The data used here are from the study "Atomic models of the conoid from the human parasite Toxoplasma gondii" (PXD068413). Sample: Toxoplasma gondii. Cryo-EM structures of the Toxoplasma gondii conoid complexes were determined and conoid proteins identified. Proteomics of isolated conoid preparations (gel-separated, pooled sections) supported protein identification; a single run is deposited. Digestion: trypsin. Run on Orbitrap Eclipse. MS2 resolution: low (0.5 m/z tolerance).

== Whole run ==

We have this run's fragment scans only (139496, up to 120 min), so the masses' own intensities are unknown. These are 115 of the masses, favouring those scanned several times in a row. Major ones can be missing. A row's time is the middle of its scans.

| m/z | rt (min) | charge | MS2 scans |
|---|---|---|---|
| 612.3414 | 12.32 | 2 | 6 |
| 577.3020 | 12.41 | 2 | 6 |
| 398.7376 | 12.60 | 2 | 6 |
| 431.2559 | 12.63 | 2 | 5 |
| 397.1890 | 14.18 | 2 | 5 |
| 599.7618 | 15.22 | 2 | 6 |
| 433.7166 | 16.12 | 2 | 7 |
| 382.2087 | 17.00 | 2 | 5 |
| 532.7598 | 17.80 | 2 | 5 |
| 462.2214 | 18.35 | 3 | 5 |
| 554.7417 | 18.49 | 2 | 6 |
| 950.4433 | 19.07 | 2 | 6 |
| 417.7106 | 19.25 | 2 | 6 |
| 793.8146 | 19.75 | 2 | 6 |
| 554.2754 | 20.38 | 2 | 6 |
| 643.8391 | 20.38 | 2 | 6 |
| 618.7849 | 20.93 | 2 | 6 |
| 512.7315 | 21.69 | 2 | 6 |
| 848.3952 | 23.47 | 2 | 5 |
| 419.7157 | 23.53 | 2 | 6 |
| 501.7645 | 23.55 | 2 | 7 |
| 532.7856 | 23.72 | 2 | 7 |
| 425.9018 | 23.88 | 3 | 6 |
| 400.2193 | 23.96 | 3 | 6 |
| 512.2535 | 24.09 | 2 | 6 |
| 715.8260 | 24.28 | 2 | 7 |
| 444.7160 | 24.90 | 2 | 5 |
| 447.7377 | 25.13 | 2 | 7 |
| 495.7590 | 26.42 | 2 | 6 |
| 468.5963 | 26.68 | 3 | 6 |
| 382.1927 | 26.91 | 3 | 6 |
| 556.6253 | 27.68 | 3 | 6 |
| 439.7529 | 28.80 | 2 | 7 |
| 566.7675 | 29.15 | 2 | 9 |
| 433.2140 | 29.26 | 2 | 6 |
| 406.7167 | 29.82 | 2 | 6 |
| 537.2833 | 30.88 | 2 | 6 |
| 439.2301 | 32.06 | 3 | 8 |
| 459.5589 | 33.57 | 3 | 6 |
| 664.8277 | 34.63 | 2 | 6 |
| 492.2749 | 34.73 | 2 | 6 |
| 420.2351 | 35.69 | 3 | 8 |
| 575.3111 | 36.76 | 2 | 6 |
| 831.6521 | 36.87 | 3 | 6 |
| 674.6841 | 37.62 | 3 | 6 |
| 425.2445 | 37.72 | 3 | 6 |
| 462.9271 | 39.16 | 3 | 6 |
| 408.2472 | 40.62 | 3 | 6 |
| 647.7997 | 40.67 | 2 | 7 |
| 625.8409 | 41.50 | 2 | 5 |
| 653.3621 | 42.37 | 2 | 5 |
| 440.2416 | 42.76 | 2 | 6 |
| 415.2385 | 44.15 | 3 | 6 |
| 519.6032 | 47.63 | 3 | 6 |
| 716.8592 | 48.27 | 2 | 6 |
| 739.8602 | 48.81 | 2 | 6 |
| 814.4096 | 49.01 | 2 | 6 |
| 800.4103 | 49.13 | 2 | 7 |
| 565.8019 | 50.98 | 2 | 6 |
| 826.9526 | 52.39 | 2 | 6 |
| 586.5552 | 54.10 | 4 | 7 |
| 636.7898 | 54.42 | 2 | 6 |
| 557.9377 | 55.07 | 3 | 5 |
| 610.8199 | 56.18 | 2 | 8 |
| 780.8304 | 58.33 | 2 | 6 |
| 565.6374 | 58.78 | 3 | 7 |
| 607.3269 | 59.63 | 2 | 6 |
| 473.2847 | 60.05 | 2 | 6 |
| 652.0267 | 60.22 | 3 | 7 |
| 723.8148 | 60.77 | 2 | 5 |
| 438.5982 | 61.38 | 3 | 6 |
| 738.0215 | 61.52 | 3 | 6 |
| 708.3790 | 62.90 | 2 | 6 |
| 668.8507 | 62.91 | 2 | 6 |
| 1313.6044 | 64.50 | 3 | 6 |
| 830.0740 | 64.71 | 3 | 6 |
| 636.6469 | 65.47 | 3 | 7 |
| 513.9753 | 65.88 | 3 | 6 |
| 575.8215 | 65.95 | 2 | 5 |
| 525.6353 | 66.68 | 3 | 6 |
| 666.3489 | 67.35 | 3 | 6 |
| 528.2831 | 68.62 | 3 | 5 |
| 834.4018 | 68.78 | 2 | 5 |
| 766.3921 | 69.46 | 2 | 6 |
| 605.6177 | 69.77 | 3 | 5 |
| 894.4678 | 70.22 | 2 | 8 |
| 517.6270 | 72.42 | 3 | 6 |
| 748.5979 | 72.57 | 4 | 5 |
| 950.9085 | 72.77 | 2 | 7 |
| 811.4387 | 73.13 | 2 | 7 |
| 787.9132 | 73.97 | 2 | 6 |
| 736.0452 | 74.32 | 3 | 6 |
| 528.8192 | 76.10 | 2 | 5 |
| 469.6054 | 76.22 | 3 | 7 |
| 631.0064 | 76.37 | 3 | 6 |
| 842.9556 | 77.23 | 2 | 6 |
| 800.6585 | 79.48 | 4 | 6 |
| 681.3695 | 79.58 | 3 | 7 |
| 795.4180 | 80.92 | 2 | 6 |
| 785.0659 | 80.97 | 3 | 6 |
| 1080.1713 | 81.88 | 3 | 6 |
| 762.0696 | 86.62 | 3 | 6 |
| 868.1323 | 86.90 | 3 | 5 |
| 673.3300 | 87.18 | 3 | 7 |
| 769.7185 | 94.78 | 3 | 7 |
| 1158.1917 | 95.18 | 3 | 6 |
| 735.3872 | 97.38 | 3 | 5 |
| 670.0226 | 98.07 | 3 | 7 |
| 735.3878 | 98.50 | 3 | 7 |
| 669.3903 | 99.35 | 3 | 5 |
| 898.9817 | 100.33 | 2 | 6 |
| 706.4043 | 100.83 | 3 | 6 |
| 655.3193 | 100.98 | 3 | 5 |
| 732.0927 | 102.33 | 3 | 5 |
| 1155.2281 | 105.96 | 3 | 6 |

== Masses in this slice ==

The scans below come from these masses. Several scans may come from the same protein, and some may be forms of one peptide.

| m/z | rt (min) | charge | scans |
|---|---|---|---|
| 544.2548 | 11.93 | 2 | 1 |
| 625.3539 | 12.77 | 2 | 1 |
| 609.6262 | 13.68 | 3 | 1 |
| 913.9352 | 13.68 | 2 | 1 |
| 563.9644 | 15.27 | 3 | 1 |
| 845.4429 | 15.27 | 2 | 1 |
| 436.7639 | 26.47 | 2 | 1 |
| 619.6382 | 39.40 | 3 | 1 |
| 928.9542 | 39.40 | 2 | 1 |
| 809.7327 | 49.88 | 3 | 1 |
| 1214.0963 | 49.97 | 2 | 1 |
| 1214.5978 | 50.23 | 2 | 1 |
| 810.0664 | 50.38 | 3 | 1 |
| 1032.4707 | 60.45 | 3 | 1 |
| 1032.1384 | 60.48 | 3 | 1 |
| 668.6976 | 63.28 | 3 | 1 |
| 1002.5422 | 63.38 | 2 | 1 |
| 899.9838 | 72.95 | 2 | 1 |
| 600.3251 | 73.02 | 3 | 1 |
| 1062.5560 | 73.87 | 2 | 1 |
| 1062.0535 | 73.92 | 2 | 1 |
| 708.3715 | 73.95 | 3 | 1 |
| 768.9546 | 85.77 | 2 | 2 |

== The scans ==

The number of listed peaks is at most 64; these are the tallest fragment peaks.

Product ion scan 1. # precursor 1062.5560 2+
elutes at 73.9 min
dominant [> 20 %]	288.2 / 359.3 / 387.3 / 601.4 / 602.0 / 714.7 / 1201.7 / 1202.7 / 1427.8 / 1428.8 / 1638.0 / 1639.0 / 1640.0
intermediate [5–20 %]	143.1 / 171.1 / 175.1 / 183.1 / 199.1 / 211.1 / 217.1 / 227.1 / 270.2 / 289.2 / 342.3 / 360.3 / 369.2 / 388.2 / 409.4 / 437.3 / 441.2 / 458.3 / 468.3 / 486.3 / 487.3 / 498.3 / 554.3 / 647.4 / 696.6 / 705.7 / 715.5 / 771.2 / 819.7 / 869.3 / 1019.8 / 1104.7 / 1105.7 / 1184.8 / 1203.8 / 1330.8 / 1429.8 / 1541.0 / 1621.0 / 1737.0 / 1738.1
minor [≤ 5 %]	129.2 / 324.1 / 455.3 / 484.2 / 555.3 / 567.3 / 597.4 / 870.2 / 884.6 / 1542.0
Explained peaks: [(175.1, "y1"), (360.3, "y3"), (647.4, "y6"), (1104.7, "y11"), (1201.7, "y12"), (601.4, "y12 2+"), (1330.8, "y13"), (1427.8, "y14"), (714.7, "y14 2+"), (1541.0, "y15"), (771.2, "y15 2+"), (1638.0, "y16"), (819.7, "y16 2+"), (1737.0, "y17"), (869.3, "y17 2+"), (217.1, "b2"), (288.2, "b3"), (387.3, "b4"), (486.3, "b5"), (696.6, "b7"), (1019.8, "b10"), (1203.8, "b12"), (342.3, "y3-H2O"), (455.3, "y4-H2O"), (1184.8, "y12-NH3"), (1621.0, "y16-NH3"), (199.1, "b2-H2O"), (270.2, "b3-H2O"), (369.2, "b4-H2O"), (468.3, "b5-H2O"), (359.3, "a4"), (458.3, "a5"), (388.2, "b4 13C"), (487.3, "b5 13C"), (1105.7, "y11 13C"), (1202.7, "y12 13C"), (1428.8, "y14 13C"), (1542.0, "y15 13C"), (1639.0, "y16 13C"), (1738.1, "y17 13C")]
Sequence: SEAVVPLPEPPSSSVSSLANR picked at isotope +1 - very high

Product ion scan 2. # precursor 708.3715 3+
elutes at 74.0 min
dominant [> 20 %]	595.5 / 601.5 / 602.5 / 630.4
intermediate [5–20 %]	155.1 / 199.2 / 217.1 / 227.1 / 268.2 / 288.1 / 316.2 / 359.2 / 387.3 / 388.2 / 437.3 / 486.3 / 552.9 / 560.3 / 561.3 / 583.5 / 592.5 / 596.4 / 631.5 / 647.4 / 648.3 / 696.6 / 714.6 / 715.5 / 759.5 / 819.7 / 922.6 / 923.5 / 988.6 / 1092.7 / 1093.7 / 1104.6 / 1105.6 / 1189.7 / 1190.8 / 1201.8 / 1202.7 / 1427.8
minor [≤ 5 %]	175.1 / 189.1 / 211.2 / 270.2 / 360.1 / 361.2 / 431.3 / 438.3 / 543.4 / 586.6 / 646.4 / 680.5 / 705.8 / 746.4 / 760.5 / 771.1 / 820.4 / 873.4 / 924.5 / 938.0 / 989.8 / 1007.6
Explained peaks: [(175.1, "y1"), (560.3, "y5"), (647.4, "y6"), (746.4, "y7"), (1007.6, "y10"), (1104.6, "y11"), (552.9, "y11 2+"), (1201.8, "y12"), (601.5, "y12 2+"), (1427.8, "y14"), (714.6, "y14 2+"), (771.1, "y15 2+"), (819.7, "y16 2+"), (217.1, "b2"), (288.1, "b3"), (387.3, "b4"), (486.3, "b5"), (583.5, "b6"), (922.6, "b9"), (630.4, "y6-NH3"), (199.2, "b2-H2O"), (270.2, "b3-H2O"), (680.5, "b14-H2O 2+"), (189.1, "a2"), (359.2, "a4"), (388.2, "b4 13C"), (631.5, "y6-NH3 13C"), (648.3, "y6 13C"), (923.5, "b9 13C"), (1105.6, "y11 13C"), (1202.7, "y12 13C")]
Sequence: SEAVVPLPEPPSSSVSSLANR - very high

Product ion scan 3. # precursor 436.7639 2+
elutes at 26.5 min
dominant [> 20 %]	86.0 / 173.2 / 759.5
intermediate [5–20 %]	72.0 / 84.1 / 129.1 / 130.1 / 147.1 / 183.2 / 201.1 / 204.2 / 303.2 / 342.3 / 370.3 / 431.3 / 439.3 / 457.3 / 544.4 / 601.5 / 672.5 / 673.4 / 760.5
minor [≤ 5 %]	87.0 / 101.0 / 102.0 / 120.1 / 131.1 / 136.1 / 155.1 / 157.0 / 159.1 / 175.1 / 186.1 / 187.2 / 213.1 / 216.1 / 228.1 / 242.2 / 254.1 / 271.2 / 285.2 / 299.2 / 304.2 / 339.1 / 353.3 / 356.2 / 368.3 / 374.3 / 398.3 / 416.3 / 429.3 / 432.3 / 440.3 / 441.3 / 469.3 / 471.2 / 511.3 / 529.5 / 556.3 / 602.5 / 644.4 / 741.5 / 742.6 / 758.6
Explained peaks: [(147.1, "y1"), (204.2, "y2"), (303.2, "y3"), (374.3, "y4"), (431.3, "y5"), (544.4, "y6"), (601.5, "y7"), (672.5, "y8"), (759.5, "y9"), (201.1, "b2"), (129.1, "y1-H2O"), (186.1, "y2-H2O"), (285.2, "y3-H2O"), (741.5, "y9-H2O"), (183.2, "b2-H2O"), (254.1, "b3-H2O"), (173.2, "a2"), (72.0, "immonium V"), (432.3, "y5 13C"), (602.5, "y7 13C"), (673.4, "y8 13C"), (760.5, "y9 13C")]
Sequence: ISAGLGAVGK - very high

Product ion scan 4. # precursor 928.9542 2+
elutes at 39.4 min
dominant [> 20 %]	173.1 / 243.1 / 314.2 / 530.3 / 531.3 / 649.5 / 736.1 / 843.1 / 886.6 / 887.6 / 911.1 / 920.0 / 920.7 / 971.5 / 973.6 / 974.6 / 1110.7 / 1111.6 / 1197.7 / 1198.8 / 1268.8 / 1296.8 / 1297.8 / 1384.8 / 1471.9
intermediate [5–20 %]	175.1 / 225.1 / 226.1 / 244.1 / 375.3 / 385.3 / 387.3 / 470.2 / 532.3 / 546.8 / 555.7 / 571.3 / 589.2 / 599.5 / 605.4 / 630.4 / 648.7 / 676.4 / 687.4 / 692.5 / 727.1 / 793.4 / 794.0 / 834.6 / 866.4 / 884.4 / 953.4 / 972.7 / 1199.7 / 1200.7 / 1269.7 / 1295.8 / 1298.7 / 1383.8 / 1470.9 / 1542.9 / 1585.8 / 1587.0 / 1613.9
Explained peaks: [(175.1, "y1"), (375.3, "y3"), (605.4, "y5"), (676.4, "y6"), (886.6, "y8"), (973.6, "y9"), (1110.7, "y10"), (1197.7, "y11"), (599.5, "y11 2+"), (1268.8, "y12"), (1383.8, "y13"), (692.5, "y13 2+"), (1470.9, "y14"), (736.1, "y14 2+"), (1585.8, "y15"), (793.4, "y15 2+"), (843.1, "y16 2+"), (173.1, "b2"), (387.3, "b4"), (589.2, "b6"), (884.4, "b9"), (971.5, "b10"), (727.1, "y14-H2O 2+"), (571.3, "b6-H2O"), (866.4, "b9-H2O"), (953.4, "b10-H2O"), (920.0, "p-H2O 2+"), (887.6, "y8 13C"), (972.7, "b10 13C"), (974.6, "y9 13C"), (1111.6, "y10 13C"), (1198.8, "y11 13C"), (1269.7, "y12 13C"), (1587.0, "y15 13C")]
Sequence: TAVDSDASHSPLATESLR - very high

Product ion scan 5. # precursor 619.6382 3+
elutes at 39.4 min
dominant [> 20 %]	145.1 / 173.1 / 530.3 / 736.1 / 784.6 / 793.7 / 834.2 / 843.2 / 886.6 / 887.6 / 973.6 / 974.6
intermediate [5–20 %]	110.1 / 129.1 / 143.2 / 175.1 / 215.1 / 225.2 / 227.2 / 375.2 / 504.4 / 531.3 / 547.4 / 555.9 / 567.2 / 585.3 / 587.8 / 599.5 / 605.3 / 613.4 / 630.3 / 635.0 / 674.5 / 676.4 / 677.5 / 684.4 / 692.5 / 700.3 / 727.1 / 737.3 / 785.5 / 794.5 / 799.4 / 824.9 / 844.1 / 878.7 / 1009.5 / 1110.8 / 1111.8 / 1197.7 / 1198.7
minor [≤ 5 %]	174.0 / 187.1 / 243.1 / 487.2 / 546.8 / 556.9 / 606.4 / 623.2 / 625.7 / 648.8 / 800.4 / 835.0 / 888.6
Same neutral mass as scan 4, at another charge and at about the same time. Shared peaks include scan 4's y9, y10, y11, y11 2+, y13 2+, y14 2+, y15 2+ and y16 2+.
Explained peaks: [(175.1, "y1"), (375.2, "y3"), (504.4, "y4"), (605.3, "y5"), (676.4, "y6"), (886.6, "y8"), (973.6, "y9"), (1110.8, "y10"), (555.9, "y10 2+"), (1197.7, "y11"), (599.5, "y11 2+"), (635.0, "y12 2+"), (692.5, "y13 2+"), (736.1, "y14 2+"), (793.7, "y15 2+"), (843.2, "y16 2+"), (878.7, "y17 2+"), (173.1, "b2"), (546.8, "y10-H2O 2+"), (834.2, "y16-H2O 2+"), (145.1, "a2"), (110.1, "immonium H"), (606.4, "y5 13C"), (887.6, "y8 13C"), (974.6, "y9 13C"), (1111.8, "y10 13C"), (1198.7, "y11 13C")]
Sequence: TAVDSDASHSPLATESLR - very high

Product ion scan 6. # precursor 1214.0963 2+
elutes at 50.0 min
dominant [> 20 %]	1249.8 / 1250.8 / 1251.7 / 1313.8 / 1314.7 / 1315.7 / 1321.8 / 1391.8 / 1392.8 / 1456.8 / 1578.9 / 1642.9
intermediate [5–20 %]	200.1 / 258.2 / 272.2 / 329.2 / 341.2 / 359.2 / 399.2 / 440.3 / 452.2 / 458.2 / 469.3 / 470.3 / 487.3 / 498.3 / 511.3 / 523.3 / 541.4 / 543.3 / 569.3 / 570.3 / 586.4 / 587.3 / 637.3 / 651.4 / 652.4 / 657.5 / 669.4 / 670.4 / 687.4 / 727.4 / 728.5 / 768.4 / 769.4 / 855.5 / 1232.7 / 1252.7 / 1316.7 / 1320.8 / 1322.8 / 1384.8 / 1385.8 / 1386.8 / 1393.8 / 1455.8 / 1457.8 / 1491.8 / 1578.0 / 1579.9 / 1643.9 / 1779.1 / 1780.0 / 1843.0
Explained peaks: [(272.2, "y2"), (359.2, "y3"), (543.3, "y5"), (727.4, "y7"), (1313.8, "y13"), (657.5, "y13 2+"), (1384.8, "y14"), (1455.8, "y15"), (200.1, "b2"), (329.2, "b3"), (487.3, "b5"), (586.4, "b6"), (687.4, "b7"), (341.2, "y3-H2O"), (399.2, "b4-NH3"), (469.3, "b5-H2O"), (470.3, "b5-NH3"), (569.3, "b6-NH3"), (669.4, "b7-H2O"), (768.4, "b8-H2O"), (855.5, "b9-H2O")]
Sequence: AQESAVTVSVAAPPSM[Oxidation]ASPSPSSPR - very high

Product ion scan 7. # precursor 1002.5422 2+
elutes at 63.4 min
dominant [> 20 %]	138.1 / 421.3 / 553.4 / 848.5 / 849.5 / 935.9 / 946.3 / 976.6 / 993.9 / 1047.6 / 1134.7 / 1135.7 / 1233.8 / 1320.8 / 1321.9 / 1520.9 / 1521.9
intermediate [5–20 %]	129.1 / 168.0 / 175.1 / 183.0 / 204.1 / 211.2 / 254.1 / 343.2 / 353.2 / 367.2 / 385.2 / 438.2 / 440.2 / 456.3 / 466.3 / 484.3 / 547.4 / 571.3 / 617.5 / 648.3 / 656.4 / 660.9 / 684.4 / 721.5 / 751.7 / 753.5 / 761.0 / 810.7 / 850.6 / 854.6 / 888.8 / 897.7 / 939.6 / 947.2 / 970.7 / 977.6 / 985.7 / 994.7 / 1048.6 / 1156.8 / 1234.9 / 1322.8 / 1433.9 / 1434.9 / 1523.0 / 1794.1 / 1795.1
Explained peaks: [(175.1, "y1"), (421.3, "y3"), (751.7, "y7"), (848.5, "y8"), (976.6, "y9"), (1047.6, "y10"), (1134.7, "y11"), (1233.8, "y12"), (617.5, "y12 2+"), (1320.8, "y13"), (660.9, "y13 2+"), (1433.9, "y14"), (1520.9, "y15"), (761.0, "y15 2+"), (810.7, "y16 2+"), (1794.1, "y18"), (897.7, "y18 2+"), (946.3, "y19 2+"), (211.2, "b2"), (385.2, "b4"), (484.3, "b5"), (571.3, "b6"), (684.4, "b7"), (1156.8, "b12"), (367.2, "b4-H2O"), (466.3, "b5-H2O"), (553.4, "b6-H2O"), (753.5, "b8-H2O"), (939.6, "b10-H2O"), (456.3, "a5"), (656.4, "a7"), (993.9, "p-H2O 2+"), (849.5, "y8 13C"), (977.6, "y9 13C"), (1048.6, "y10 13C"), (1135.7, "y11 13C"), (1234.9, "y12 13C"), (1321.9, "y13 13C"), (1434.9, "y14 13C"), (1521.9, "y15 13C"), (1795.1, "y18 13C")]
Sequence: LPSSVSLSVSAKPSAGDFVR - very high

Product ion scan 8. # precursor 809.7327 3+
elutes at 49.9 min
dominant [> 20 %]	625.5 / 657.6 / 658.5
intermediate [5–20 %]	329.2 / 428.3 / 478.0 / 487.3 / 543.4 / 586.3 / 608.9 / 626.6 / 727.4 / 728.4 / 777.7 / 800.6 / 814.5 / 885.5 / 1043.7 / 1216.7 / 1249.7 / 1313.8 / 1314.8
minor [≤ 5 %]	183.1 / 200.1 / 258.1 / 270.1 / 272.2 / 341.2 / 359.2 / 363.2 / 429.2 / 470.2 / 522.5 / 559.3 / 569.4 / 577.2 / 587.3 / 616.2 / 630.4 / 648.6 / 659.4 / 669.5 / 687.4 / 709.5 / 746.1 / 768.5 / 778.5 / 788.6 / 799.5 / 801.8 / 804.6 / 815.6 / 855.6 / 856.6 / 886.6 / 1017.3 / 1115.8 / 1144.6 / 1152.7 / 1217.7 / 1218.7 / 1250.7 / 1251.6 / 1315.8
Same neutral mass as scan 6, at another charge and at about the same time. Recurring here: that scan's b3, b5, b6, b7, y5, y7, y13 and y13 2+.
Explained peaks: [(543.4, "y5"), (630.4, "y6"), (727.4, "y7"), (814.5, "y8"), (885.5, "y9"), (1216.7, "y12"), (608.9, "y12 2+"), (1313.8, "y13"), (657.6, "y13 2+"), (777.7, "y16 2+"), (200.1, "b2"), (329.2, "b3"), (487.3, "b5"), (586.3, "b6"), (687.4, "b7"), (1043.7, "b11"), (428.3, "y4-H2O"), (183.1, "b2-NH3"), (470.2, "b5-NH3"), (569.4, "b6-NH3"), (768.5, "b8-H2O"), (855.6, "b9-H2O"), (478.0, "b10-H2O 2+"), (429.2, "y4-H2O 13C"), (815.6, "y8 13C"), (886.6, "y9 13C"), (1217.7, "y12 13C"), (1314.8, "y13 13C")]
Sequence: AQESAVTVSVAAPPSM[Oxidation]ASPSPSSPR - very high

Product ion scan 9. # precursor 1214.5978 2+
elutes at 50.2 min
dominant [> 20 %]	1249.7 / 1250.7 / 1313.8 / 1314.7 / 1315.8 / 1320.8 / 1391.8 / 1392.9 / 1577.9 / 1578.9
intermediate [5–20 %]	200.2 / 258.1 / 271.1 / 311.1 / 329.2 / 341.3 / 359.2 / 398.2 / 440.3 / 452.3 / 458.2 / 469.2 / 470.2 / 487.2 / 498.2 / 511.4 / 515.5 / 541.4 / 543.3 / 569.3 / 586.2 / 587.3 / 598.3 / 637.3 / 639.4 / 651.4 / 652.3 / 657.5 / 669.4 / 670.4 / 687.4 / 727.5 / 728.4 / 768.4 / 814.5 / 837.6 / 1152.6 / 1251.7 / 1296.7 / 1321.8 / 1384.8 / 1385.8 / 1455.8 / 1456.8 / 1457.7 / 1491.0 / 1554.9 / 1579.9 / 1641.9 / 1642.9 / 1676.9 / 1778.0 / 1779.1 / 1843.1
Explained peaks: [(359.2, "y3"), (543.3, "y5"), (727.5, "y7"), (814.5, "y8"), (1313.8, "y13"), (657.5, "y13 2+"), (1384.8, "y14"), (1455.8, "y15"), (1554.9, "y16"), (1641.9, "y17"), (200.2, "b2"), (329.2, "b3"), (487.2, "b5"), (586.2, "b6"), (687.4, "b7"), (341.3, "y3-H2O"), (1296.7, "y13-NH3"), (311.1, "b3-H2O"), (398.2, "b4-H2O"), (469.2, "b5-H2O"), (470.2, "b5-NH3"), (569.3, "b6-NH3"), (669.4, "b7-H2O"), (768.4, "b8-H2O"), (587.3, "b6 13C"), (1314.7, "y13 13C"), (1385.8, "y14 13C"), (1456.8, "y15 13C"), (1642.9, "y17 13C")]
Sequence: AQESAVTVSVAAPPSM[Oxidation]ASPSPSSPR picked at isotope +1 - very high

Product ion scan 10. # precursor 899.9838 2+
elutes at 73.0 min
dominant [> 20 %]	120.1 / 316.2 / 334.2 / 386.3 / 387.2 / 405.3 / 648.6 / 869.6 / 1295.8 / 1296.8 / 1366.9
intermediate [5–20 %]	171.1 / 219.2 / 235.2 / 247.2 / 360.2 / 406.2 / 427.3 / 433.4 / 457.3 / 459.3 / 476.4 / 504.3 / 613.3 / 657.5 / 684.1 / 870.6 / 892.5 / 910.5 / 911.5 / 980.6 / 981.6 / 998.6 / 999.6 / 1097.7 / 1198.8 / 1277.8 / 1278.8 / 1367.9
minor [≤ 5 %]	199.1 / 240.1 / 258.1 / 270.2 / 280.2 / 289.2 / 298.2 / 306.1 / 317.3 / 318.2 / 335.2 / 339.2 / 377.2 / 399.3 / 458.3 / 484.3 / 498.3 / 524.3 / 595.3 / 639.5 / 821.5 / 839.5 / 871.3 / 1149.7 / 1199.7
Explained peaks: [(289.2, "y3"), (386.3, "y4"), (457.3, "y5"), (657.5, "y7"), (869.6, "y9"), (998.6, "y10"), (1097.7, "y11"), (1198.8, "y12"), (1295.8, "y13"), (648.6, "y13 2+"), (1366.9, "y14"), (684.1, "y14 2+"), (334.2, "b3"), (433.4, "b4"), (504.3, "b5"), (980.6, "y10-H2O"), (981.6, "y10-NH3"), (1277.8, "y13-H2O"), (316.2, "b3-H2O"), (405.3, "a4"), (476.4, "a5"), (120.1, "immonium F"), (458.3, "y5 13C"), (870.6, "y9 13C"), (1199.7, "y12 13C"), (1278.8, "y13-H2O 13C"), (1296.8, "y13 13C"), (1367.9, "y14 13C")]
Sequence: VSFVAPTVEPDSLAPAAK - very high

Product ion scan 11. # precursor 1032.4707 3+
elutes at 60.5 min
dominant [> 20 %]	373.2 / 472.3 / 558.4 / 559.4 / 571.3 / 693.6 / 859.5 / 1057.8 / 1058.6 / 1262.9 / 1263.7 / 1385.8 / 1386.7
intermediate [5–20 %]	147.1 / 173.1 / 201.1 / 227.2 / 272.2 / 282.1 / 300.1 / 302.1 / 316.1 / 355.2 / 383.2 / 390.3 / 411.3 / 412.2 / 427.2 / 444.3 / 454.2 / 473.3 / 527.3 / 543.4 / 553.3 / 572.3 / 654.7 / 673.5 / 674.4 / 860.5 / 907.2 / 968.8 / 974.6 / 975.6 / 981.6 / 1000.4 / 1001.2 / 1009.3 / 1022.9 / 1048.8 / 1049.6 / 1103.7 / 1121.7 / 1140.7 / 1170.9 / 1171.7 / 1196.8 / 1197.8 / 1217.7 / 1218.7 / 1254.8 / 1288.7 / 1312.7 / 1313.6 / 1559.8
Explained peaks: [(147.1, "y1"), (390.3, "y4"), (558.4, "y6"), (673.5, "y7"), (859.5, "y9"), (974.6, "y10"), (1103.7, "y11"), (1217.7, "y12"), (1288.7, "y13"), (1385.8, "y14"), (693.6, "y14 2+"), (1559.8, "y16"), (1009.3, "y21 2+"), (1057.8, "y22 2+"), (1170.9, "y24 2+"), (1262.9, "y26 2+"), (173.1, "b2"), (302.1, "b3"), (373.2, "b4"), (472.3, "b5"), (571.3, "b6"), (981.6, "b10"), (355.2, "b4-H2O"), (454.2, "b5-H2O"), (553.3, "b6-H2O"), (543.4, "a6"), (444.3, "a5 or y5-NH3"), (473.3, "b5 13C"), (559.4, "y6 13C"), (572.3, "b6 13C"), (860.5, "y9 13C"), (975.6, "y10 13C"), (1218.7, "y12 13C"), (1386.7, "y14 13C")]
Sequence: GDEAVVPSPEPPSSSVSSPANEDGEDPAGSVK picked at isotope +1 - very high

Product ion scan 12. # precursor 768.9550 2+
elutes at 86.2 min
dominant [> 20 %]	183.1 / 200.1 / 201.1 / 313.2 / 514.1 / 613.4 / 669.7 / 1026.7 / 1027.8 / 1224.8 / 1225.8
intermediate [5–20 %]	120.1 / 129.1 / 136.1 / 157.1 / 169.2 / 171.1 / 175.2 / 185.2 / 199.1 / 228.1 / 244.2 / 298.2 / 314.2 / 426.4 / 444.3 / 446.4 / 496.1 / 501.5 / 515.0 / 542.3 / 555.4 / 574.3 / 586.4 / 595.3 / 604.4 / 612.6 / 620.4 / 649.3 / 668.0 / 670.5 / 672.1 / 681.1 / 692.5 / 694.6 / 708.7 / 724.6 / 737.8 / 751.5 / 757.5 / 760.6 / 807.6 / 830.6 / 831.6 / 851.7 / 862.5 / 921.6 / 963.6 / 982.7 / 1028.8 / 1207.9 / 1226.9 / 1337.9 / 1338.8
Explained peaks: [(244.2, "y2"), (444.3, "y4"), (830.6, "y8"), (1026.7, "y10"), (514.1, "y10 2+"), (1224.8, "y12"), (1337.9, "y13"), (669.7, "y13 2+"), (200.1, "b2"), (313.2, "b3"), (129.1, "y1-H2O"), (426.4, "y4-H2O"), (183.1, "b2-NH3"), (831.6, "y8 13C"), (1027.8, "y10 13C"), (1225.8, "y12 13C")]
Sequence: AQLPTPVSLVSSLPK - high

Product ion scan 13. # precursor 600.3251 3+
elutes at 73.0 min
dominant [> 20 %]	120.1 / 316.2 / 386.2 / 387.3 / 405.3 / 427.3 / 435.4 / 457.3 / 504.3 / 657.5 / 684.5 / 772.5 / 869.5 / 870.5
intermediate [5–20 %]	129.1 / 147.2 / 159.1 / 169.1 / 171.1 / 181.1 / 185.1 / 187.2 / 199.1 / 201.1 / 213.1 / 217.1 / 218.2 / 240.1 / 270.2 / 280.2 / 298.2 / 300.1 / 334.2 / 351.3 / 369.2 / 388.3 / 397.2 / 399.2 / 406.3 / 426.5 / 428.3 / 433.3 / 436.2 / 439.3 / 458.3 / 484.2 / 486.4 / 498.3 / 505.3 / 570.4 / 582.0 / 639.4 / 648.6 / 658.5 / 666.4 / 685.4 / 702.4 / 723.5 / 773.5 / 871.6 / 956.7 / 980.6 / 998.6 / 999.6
The same neutral mass as scan 10, at another charge and at about the same time. The peaks in common include that scan's b4, b5, y4, y5, y7, y9, y10 and y13 2+.
Explained peaks: [(147.2, "y1"), (218.2, "y2"), (386.2, "y4"), (457.3, "y5"), (570.4, "y6"), (657.5, "y7"), (772.5, "y8"), (869.5, "y9"), (435.4, "y9 2+"), (998.6, "y10"), (648.6, "y13 2+"), (187.2, "b2"), (334.2, "b3"), (433.3, "b4"), (504.3, "b5"), (702.4, "b7"), (201.1, "y2-NH3"), (369.2, "y4-NH3"), (439.3, "y5-H2O"), (169.1, "b2-H2O"), (316.2, "b3-H2O"), (486.4, "b5-H2O"), (159.1, "a2"), (405.3, "a4"), (639.4, "y13-H2O 2+ or y7-H2O"), (120.1, "immonium F"), (458.3, "y5 13C"), (658.5, "y7 13C"), (870.5, "y9 13C"), (999.6, "y10 13C")]
Sequence: VSFVAPTVEPDSLAPAAK - very high

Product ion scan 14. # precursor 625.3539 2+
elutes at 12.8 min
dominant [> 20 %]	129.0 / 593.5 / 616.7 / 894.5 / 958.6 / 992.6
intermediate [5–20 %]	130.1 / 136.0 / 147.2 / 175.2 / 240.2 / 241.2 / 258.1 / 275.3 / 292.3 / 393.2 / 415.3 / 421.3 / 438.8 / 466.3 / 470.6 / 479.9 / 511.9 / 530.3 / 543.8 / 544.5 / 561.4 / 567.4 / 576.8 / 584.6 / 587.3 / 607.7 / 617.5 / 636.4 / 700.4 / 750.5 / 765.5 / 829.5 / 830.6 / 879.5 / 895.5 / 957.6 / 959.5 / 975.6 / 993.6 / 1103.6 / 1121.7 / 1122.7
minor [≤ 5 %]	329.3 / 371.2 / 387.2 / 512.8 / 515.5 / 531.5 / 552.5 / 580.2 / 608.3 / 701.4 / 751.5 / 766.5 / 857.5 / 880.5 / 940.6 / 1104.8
Explained peaks: [(147.2, "y1"), (275.3, "y2"), (750.5, "y7"), (879.5, "y8"), (992.6, "y9"), (1121.7, "y10"), (561.4, "y10 2+"), (258.1, "b2"), (371.2, "b3"), (587.3, "b5"), (975.6, "b9"), (129.0, "y1-H2O"), (544.5, "y5-H2O"), (240.2, "b2-H2O"), (957.6, "b9-H2O"), (958.6, "b9-NH3"), (616.7, "p-H2O 2+"), (751.5, "y7 13C"), (880.5, "y8 13C"), (959.5, "b9-NH3 13C"), (993.6, "y9 13C"), (1122.7, "y10 13C")]
Sequence: KELESTSSLKK - very high

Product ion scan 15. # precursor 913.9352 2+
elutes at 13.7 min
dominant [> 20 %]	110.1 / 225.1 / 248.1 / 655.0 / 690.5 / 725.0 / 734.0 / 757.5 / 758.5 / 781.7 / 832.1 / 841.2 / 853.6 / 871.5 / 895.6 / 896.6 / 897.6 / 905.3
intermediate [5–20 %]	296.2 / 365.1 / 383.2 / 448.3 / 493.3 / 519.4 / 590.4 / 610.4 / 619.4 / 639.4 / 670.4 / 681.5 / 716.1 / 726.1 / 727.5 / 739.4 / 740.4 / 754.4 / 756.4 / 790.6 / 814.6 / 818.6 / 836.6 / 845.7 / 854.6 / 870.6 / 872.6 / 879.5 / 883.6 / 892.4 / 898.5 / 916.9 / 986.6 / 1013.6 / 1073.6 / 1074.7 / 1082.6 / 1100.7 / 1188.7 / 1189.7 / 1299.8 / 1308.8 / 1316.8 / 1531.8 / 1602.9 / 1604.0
Explained peaks: [(248.1, "y2"), (448.3, "y4"), (519.4, "y5"), (590.4, "y6"), (727.5, "y7"), (814.6, "y8"), (986.6, "y10"), (1073.6, "y11"), (1188.7, "y12"), (1316.8, "y13"), (1531.8, "y15"), (1602.9, "y16"), (845.7, "y17 2+"), (225.1, "b2"), (296.2, "b3"), (383.2, "b4"), (639.4, "b6"), (754.4, "b7"), (1013.6, "b10"), (1100.7, "b11"), (619.4, "b12 2+"), (1308.8, "b13"), (655.0, "b13 2+"), (690.5, "b14 2+"), (734.0, "b15 2+"), (790.6, "b16 2+"), (757.5, "y15-H2O 2+"), (836.6, "y17-H2O 2+"), (365.1, "b4-H2O"), (493.3, "b5-H2O"), (1082.6, "b11-H2O"), (725.0, "b15-H2O 2+"), (841.2, "b17 2+ or b8"), (905.3, "p-H2O 2+"), (1074.7, "y11 13C"), (1189.7, "y12 13C"), (1604.0, "y16 13C")]
Sequence: HSASQQDSATSHAASLTK - very high

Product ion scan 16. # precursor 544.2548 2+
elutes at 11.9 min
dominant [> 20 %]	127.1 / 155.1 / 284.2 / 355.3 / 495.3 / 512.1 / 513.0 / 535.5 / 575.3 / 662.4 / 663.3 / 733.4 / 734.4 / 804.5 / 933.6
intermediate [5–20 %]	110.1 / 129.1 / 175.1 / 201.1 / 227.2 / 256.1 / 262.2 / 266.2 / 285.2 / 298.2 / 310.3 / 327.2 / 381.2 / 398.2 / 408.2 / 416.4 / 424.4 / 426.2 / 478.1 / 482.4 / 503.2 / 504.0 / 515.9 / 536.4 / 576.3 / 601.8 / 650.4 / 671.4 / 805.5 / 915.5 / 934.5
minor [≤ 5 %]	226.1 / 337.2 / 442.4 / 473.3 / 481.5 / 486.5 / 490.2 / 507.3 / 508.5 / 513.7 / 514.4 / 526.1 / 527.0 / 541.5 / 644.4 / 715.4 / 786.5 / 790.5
Explained peaks: [(175.1, "y1"), (262.2, "y2"), (575.3, "y5"), (662.4, "y6"), (733.4, "y7"), (804.5, "y8"), (933.6, "y9"), (515.9, "y10 2+"), (155.1, "b2"), (284.2, "b3"), (355.3, "b4"), (426.2, "b5"), (644.4, "y6-H2O"), (715.4, "y7-H2O"), (786.5, "y8-H2O"), (915.5, "y9-H2O"), (266.2, "b3-H2O"), (337.2, "b4-H2O"), (408.2, "b5-H2O"), (495.3, "b6-H2O"), (127.1, "a2"), (256.1, "a3"), (327.2, "a4"), (398.2, "a5"), (535.5, "p-H2O 2+"), (576.3, "y5 13C"), (663.3, "y6 13C"), (734.4, "y7 13C"), (805.5, "y8 13C"), (934.5, "y9 13C")]
Sequence: GPEAASPSESR - very high

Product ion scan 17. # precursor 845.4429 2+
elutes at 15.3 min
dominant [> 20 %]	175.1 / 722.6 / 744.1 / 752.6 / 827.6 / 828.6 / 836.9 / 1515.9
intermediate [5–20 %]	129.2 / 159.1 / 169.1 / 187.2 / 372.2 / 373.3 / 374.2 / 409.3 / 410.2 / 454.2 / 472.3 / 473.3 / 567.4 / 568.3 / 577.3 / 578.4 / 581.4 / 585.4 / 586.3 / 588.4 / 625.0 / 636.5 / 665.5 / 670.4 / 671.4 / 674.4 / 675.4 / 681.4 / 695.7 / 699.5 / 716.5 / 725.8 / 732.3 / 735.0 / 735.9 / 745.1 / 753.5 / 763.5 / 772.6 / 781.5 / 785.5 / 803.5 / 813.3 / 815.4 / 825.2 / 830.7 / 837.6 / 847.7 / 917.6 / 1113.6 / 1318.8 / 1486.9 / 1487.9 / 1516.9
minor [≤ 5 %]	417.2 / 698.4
Explained peaks: [(175.1, "y1"), (409.3, "y3"), (577.3, "y5"), (581.4, "y11 2+"), (625.0, "y12 2+"), (752.6, "y15 2+"), (187.2, "b2"), (586.3, "b7"), (1113.6, "b12"), (1515.9, "b16"), (716.5, "y6-NH3"), (803.5, "y7-NH3"), (917.6, "y8-NH3"), (1318.8, "y13-NH3"), (169.1, "b2-H2O"), (568.3, "b7-H2O"), (159.1, "a2"), (1487.9, "a16"), (836.9, "p-H2O 2+"), (578.4, "y5 13C"), (1516.9, "b16 13C")]
Sequence: SVPASSGGLNSRPAPHR - high

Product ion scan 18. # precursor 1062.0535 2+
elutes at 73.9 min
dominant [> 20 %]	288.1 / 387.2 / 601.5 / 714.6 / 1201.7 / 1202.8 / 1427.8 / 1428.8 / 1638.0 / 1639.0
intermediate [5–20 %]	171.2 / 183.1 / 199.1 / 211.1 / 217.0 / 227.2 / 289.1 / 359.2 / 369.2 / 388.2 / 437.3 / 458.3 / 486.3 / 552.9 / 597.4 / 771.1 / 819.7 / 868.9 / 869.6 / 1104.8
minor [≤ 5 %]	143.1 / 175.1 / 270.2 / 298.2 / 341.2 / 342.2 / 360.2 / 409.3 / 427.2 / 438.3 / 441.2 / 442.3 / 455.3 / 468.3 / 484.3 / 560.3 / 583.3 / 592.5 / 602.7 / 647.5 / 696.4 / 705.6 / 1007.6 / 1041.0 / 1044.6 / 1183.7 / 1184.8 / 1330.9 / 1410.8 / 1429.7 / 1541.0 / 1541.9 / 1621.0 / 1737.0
The same neutral mass as scan 2, at another charge and at about the same time. The peaks in common include scan 2's y11, y11 2+, y12, y12 2+, y14, y14 2+, y15 2+ and y16 2+.
Explained peaks: [(175.1, "y1"), (560.3, "y5"), (647.5, "y6"), (1007.6, "y10"), (1104.8, "y11"), (552.9, "y11 2+"), (1201.7, "y12"), (601.5, "y12 2+"), (1330.9, "y13"), (1427.8, "y14"), (714.6, "y14 2+"), (1541.0, "y15"), (771.1, "y15 2+"), (1638.0, "y16"), (819.7, "y16 2+"), (1737.0, "y17"), (217.0, "b2"), (288.1, "b3"), (387.2, "b4"), (486.3, "b5"), (583.3, "b6"), (696.4, "b7"), (342.2, "y3-H2O"), (455.3, "y4-H2O"), (1183.7, "y12-H2O"), (1410.8, "y14-NH3"), (1621.0, "y16-NH3"), (199.1, "b2-H2O"), (270.2, "b3-H2O"), (369.2, "b4-H2O"), (468.3, "b5-H2O"), (359.2, "a4"), (458.3, "a5"), (388.2, "b4 13C"), (1202.8, "y12 13C"), (1428.8, "y14 13C"), (1541.9, "y15 13C"), (1639.0, "y16 13C")]
Sequence: SEAVVPLPEPPSSSVSSLANR - very high

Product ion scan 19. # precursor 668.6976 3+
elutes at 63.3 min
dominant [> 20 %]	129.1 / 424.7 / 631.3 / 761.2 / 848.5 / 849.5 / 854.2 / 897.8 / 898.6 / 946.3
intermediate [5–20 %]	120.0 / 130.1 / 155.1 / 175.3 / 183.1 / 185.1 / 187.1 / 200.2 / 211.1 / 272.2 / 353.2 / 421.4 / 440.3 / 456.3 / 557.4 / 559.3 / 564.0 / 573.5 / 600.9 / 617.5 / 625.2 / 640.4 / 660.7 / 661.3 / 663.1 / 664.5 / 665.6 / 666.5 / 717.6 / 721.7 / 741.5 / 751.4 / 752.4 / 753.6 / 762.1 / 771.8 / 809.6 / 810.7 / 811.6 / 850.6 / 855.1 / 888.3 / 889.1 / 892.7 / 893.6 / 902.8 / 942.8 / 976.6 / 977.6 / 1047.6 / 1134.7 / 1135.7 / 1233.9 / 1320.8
Same neutral mass as scan 7, at another charge and at about the same time. Recurring here: scan 7's y11, y12 2+, y13, y13 2+, y15 2+, y16 2+, y18 2+ and y19 2+.
Explained peaks: [(175.3, "y1"), (421.4, "y3"), (664.5, "y6"), (751.4, "y7"), (848.5, "y8"), (424.7, "y8 2+"), (976.6, "y9"), (1047.6, "y10"), (1134.7, "y11"), (617.5, "y12 2+"), (1320.8, "y13"), (660.7, "y13 2+"), (717.6, "y14 2+"), (761.2, "y15 2+"), (810.7, "y16 2+"), (854.2, "y17 2+"), (897.8, "y18 2+"), (946.3, "y19 2+"), (631.3, "y19 3+"), (211.1, "b2"), (753.6, "b8-H2O"), (183.1, "a2"), (120.0, "immonium F"), (752.4, "y7 13C"), (849.5, "y8 13C"), (977.6, "y9 13C"), (1135.7, "y11 13C")]
Sequence: LPSSVSLSVSAKPSAGDFVR - very high

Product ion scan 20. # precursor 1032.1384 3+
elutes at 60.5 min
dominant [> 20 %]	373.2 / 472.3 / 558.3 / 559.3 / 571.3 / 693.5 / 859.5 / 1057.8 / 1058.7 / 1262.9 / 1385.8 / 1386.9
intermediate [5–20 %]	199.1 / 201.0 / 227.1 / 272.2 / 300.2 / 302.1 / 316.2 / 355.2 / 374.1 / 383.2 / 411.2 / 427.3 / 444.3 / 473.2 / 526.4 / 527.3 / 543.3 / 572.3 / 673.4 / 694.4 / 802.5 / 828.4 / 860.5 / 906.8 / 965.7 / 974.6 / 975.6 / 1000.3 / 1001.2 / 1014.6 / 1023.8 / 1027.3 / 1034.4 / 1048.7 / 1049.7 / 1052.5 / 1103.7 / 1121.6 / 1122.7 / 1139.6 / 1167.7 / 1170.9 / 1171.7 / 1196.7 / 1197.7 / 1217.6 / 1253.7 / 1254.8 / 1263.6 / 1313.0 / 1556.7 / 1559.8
Explained peaks: [(558.3, "y6"), (673.4, "y7"), (802.5, "y8"), (859.5, "y9"), (974.6, "y10"), (1217.6, "y12"), (1385.8, "y14"), (693.5, "y14 2+"), (1559.8, "y16"), (1057.8, "y22 2+"), (1170.9, "y24 2+"), (1262.9, "y26 2+"), (302.1, "b3"), (373.2, "b4"), (472.3, "b5"), (571.3, "b6"), (1048.7, "y22-H2O 2+"), (1253.7, "y26-H2O 2+"), (355.2, "b4-H2O"), (543.3, "a6"), (444.3, "y5-NH3 or a5"), (374.1, "b4 13C"), (473.2, "b5 13C"), (559.3, "y6 13C"), (572.3, "b6 13C"), (860.5, "y9 13C"), (975.6, "y10 13C"), (1386.9, "y14 13C")]
Sequence: GDEAVVPSPEPPSSSVSSPANEDGEDPAGSVK - very high

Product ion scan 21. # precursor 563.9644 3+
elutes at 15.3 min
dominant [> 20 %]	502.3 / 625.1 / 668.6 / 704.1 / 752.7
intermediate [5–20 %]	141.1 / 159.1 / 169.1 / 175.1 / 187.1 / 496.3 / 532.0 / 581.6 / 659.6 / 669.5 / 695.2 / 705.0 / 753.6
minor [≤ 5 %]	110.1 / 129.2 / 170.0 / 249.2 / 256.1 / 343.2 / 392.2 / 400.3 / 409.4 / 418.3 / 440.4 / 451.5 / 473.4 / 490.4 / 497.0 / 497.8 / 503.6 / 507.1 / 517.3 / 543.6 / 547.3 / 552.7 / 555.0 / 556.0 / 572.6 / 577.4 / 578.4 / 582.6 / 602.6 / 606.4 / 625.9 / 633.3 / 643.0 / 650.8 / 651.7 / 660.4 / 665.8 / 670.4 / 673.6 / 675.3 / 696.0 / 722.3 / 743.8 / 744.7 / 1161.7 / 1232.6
Same neutral mass as scan 17, in a different charge state and at about the same time. Shared peaks include that scan's b2, y1, y5, y11 2+, y12 2+ and y15 2+.
Explained peaks: [(175.1, "y1"), (577.4, "y5"), (552.7, "y10 2+"), (581.6, "y11 2+"), (625.1, "y12 2+"), (668.6, "y13 2+"), (704.1, "y14 2+"), (752.7, "y15 2+"), (502.3, "y15 3+"), (187.1, "b2"), (169.1, "b2-H2O"), (159.1, "a2"), (256.1, "a3"), (578.4, "y5 13C")]
Sequence: SVPASSGGLNSRPAPHR - very high

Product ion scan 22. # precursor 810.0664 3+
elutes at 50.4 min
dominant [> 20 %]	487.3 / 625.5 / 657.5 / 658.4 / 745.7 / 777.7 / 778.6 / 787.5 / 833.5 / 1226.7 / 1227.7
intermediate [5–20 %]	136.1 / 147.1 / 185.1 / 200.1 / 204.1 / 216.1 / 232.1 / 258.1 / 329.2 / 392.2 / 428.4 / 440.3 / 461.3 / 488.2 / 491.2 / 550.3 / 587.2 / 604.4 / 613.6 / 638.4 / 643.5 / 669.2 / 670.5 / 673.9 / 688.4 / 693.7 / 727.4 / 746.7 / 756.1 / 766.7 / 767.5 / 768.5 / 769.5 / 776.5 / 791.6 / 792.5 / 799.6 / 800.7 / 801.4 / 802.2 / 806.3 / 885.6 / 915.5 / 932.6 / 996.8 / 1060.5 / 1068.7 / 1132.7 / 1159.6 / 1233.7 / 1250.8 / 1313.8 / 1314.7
Explained peaks: [(727.4, "y7"), (885.6, "y9"), (1313.8, "y13"), (657.5, "y13 2+"), (777.7, "y16 2+"), (200.1, "b2"), (329.2, "b3"), (487.3, "b5"), (428.4, "y4-H2O"), (670.5, "b7-NH3"), (768.5, "b8-H2O"), (488.2, "b5 13C"), (1314.7, "y13 13C")]
Sequence: AQESAVTVSVAAPPSM[Oxidation]ASPSPSSPR picked at isotope +1 - low

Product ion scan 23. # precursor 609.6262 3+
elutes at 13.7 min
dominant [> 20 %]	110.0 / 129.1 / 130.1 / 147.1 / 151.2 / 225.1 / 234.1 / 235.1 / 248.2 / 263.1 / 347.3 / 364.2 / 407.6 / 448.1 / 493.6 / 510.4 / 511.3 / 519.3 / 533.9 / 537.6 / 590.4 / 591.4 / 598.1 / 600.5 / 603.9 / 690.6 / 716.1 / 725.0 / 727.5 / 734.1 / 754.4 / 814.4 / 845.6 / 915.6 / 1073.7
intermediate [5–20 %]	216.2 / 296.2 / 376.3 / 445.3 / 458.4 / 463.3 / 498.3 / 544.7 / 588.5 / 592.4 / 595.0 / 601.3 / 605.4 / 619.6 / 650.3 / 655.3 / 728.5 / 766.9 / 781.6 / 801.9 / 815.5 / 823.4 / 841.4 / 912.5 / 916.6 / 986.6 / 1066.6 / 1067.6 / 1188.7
The same neutral mass as scan 15, in a different charge state and at about the same time. The peaks in common include scan 15's y5, y6, y7, y8, y10, y11, y12 and y17 2+.
Explained peaks: [(147.1, "y1"), (248.2, "y2"), (519.3, "y5"), (590.4, "y6"), (727.5, "y7"), (364.2, "y7 2+"), (814.4, "y8"), (915.6, "y9"), (458.4, "y9 2+"), (986.6, "y10"), (1073.7, "y11"), (537.6, "y11 2+"), (1188.7, "y12"), (595.0, "y12 2+"), (801.9, "y16 2+"), (845.6, "y17 2+"), (225.1, "b2"), (296.2, "b3"), (754.4, "b7"), (912.5, "b9"), (619.6, "b12 2+"), (690.6, "b14 2+"), (734.1, "b15 2+"), (129.1, "y1-H2O"), (823.4, "b8-H2O"), (498.3, "b10-H2O 2+"), (725.0, "b15-H2O 2+"), (781.6, "b16-H2O 2+"), (603.9, "p-H2O 3+"), (110.0, "immonium H"), (728.5, "y7 13C"), (815.5, "y8 13C"), (916.6, "y9 13C")]
Sequence: HSASQQDSATSHAASLTK - very high

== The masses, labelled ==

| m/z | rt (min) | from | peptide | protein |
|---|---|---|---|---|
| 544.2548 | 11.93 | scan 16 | GPEAASPSESR | Uncharacterized protein (A0A7J6K060) |
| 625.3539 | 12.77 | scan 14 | KELESTSSLKK | Uncharacterized protein (A0A7J6K060) |
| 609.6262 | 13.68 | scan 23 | HSASQQDSATSHAASLTK | Uncharacterized protein (A0A7J6K060) |
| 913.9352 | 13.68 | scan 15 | HSASQQDSATSHAASLTK | Uncharacterized protein (A0A7J6K060) |
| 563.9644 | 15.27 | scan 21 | SVPASSGGLNSRPAPHR | Uncharacterized protein (A0A7J6K060) |
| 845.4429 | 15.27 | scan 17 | SVPASSGGLNSRPAPHR | Uncharacterized protein (A0A7J6K060) |
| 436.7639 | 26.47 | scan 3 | ISAGLGAVGK | Uncharacterized protein (A0A7J6K060) |
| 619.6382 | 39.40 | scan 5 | TAVDSDASHSPLATESLR | Uncharacterized protein (A0A7J6K060) |
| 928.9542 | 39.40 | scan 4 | TAVDSDASHSPLATESLR | Uncharacterized protein (A0A7J6K060) |
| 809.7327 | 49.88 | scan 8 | AQESAVTVSVAAPPSM[Oxidation]ASPSPSSPR | Uncharacterized protein (A0A7J6K060) |
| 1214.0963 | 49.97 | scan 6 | AQESAVTVSVAAPPSM[Oxidation]ASPSPSSPR | Uncharacterized protein (A0A7J6K060) |
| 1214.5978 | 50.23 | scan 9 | AQESAVTVSVAAPPSM[Oxidation]ASPSPSSPR picked at isotope +1 | Uncharacterized protein (A0A7J6K060) |
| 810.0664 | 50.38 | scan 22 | AQESAVTVSVAAPPSM[Oxidation]ASPSPSSPR picked at isotope +1 (only a guess) | Uncharacterized protein (A0A7J6K060), if the peptide is right |
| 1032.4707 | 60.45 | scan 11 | GDEAVVPSPEPPSSSVSSPANEDGEDPAGSVK picked at isotope +1 | Uncharacterized protein (A0A7J6K060) |
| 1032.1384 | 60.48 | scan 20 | GDEAVVPSPEPPSSSVSSPANEDGEDPAGSVK | Uncharacterized protein (A0A7J6K060) |
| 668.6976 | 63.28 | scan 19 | LPSSVSLSVSAKPSAGDFVR | Uncharacterized protein (A0A7J6K060) |
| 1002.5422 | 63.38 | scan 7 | LPSSVSLSVSAKPSAGDFVR | Uncharacterized protein (A0A7J6K060) |
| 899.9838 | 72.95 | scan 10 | VSFVAPTVEPDSLAPAAK | Uncharacterized protein (A0A7J6K060) |
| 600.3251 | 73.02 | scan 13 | VSFVAPTVEPDSLAPAAK | Uncharacterized protein (A0A7J6K060) |
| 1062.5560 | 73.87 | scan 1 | SEAVVPLPEPPSSSVSSLANR picked at isotope +1 | Uncharacterized protein (A0A7J6K060) |
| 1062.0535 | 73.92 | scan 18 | SEAVVPLPEPPSSSVSSLANR | Uncharacterized protein (A0A7J6K060) |
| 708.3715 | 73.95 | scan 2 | SEAVVPLPEPPSSSVSSLANR | Uncharacterized protein (A0A7J6K060) |
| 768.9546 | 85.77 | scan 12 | AQLPTPVSLVSSLPK | Uncharacterized protein (A0A7J6K060) |

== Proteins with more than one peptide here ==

- Scans 1, 2, 3, 4, 5, 6, 7, 8, 9, 10, 11, 12, 13, 14, 15, 16, 17, 18, 19, 20, 21 and 23: 12 peptides of Uncharacterized protein (TGRH88_042650, A0A7J6K060). These scans cover residues 1271-1310, 1315-1334, 1354-1364, 1379-1459, 1463-1473, 1477-1511 and 1514-1531 of its 2034 residues. Scan 22 may belong here too.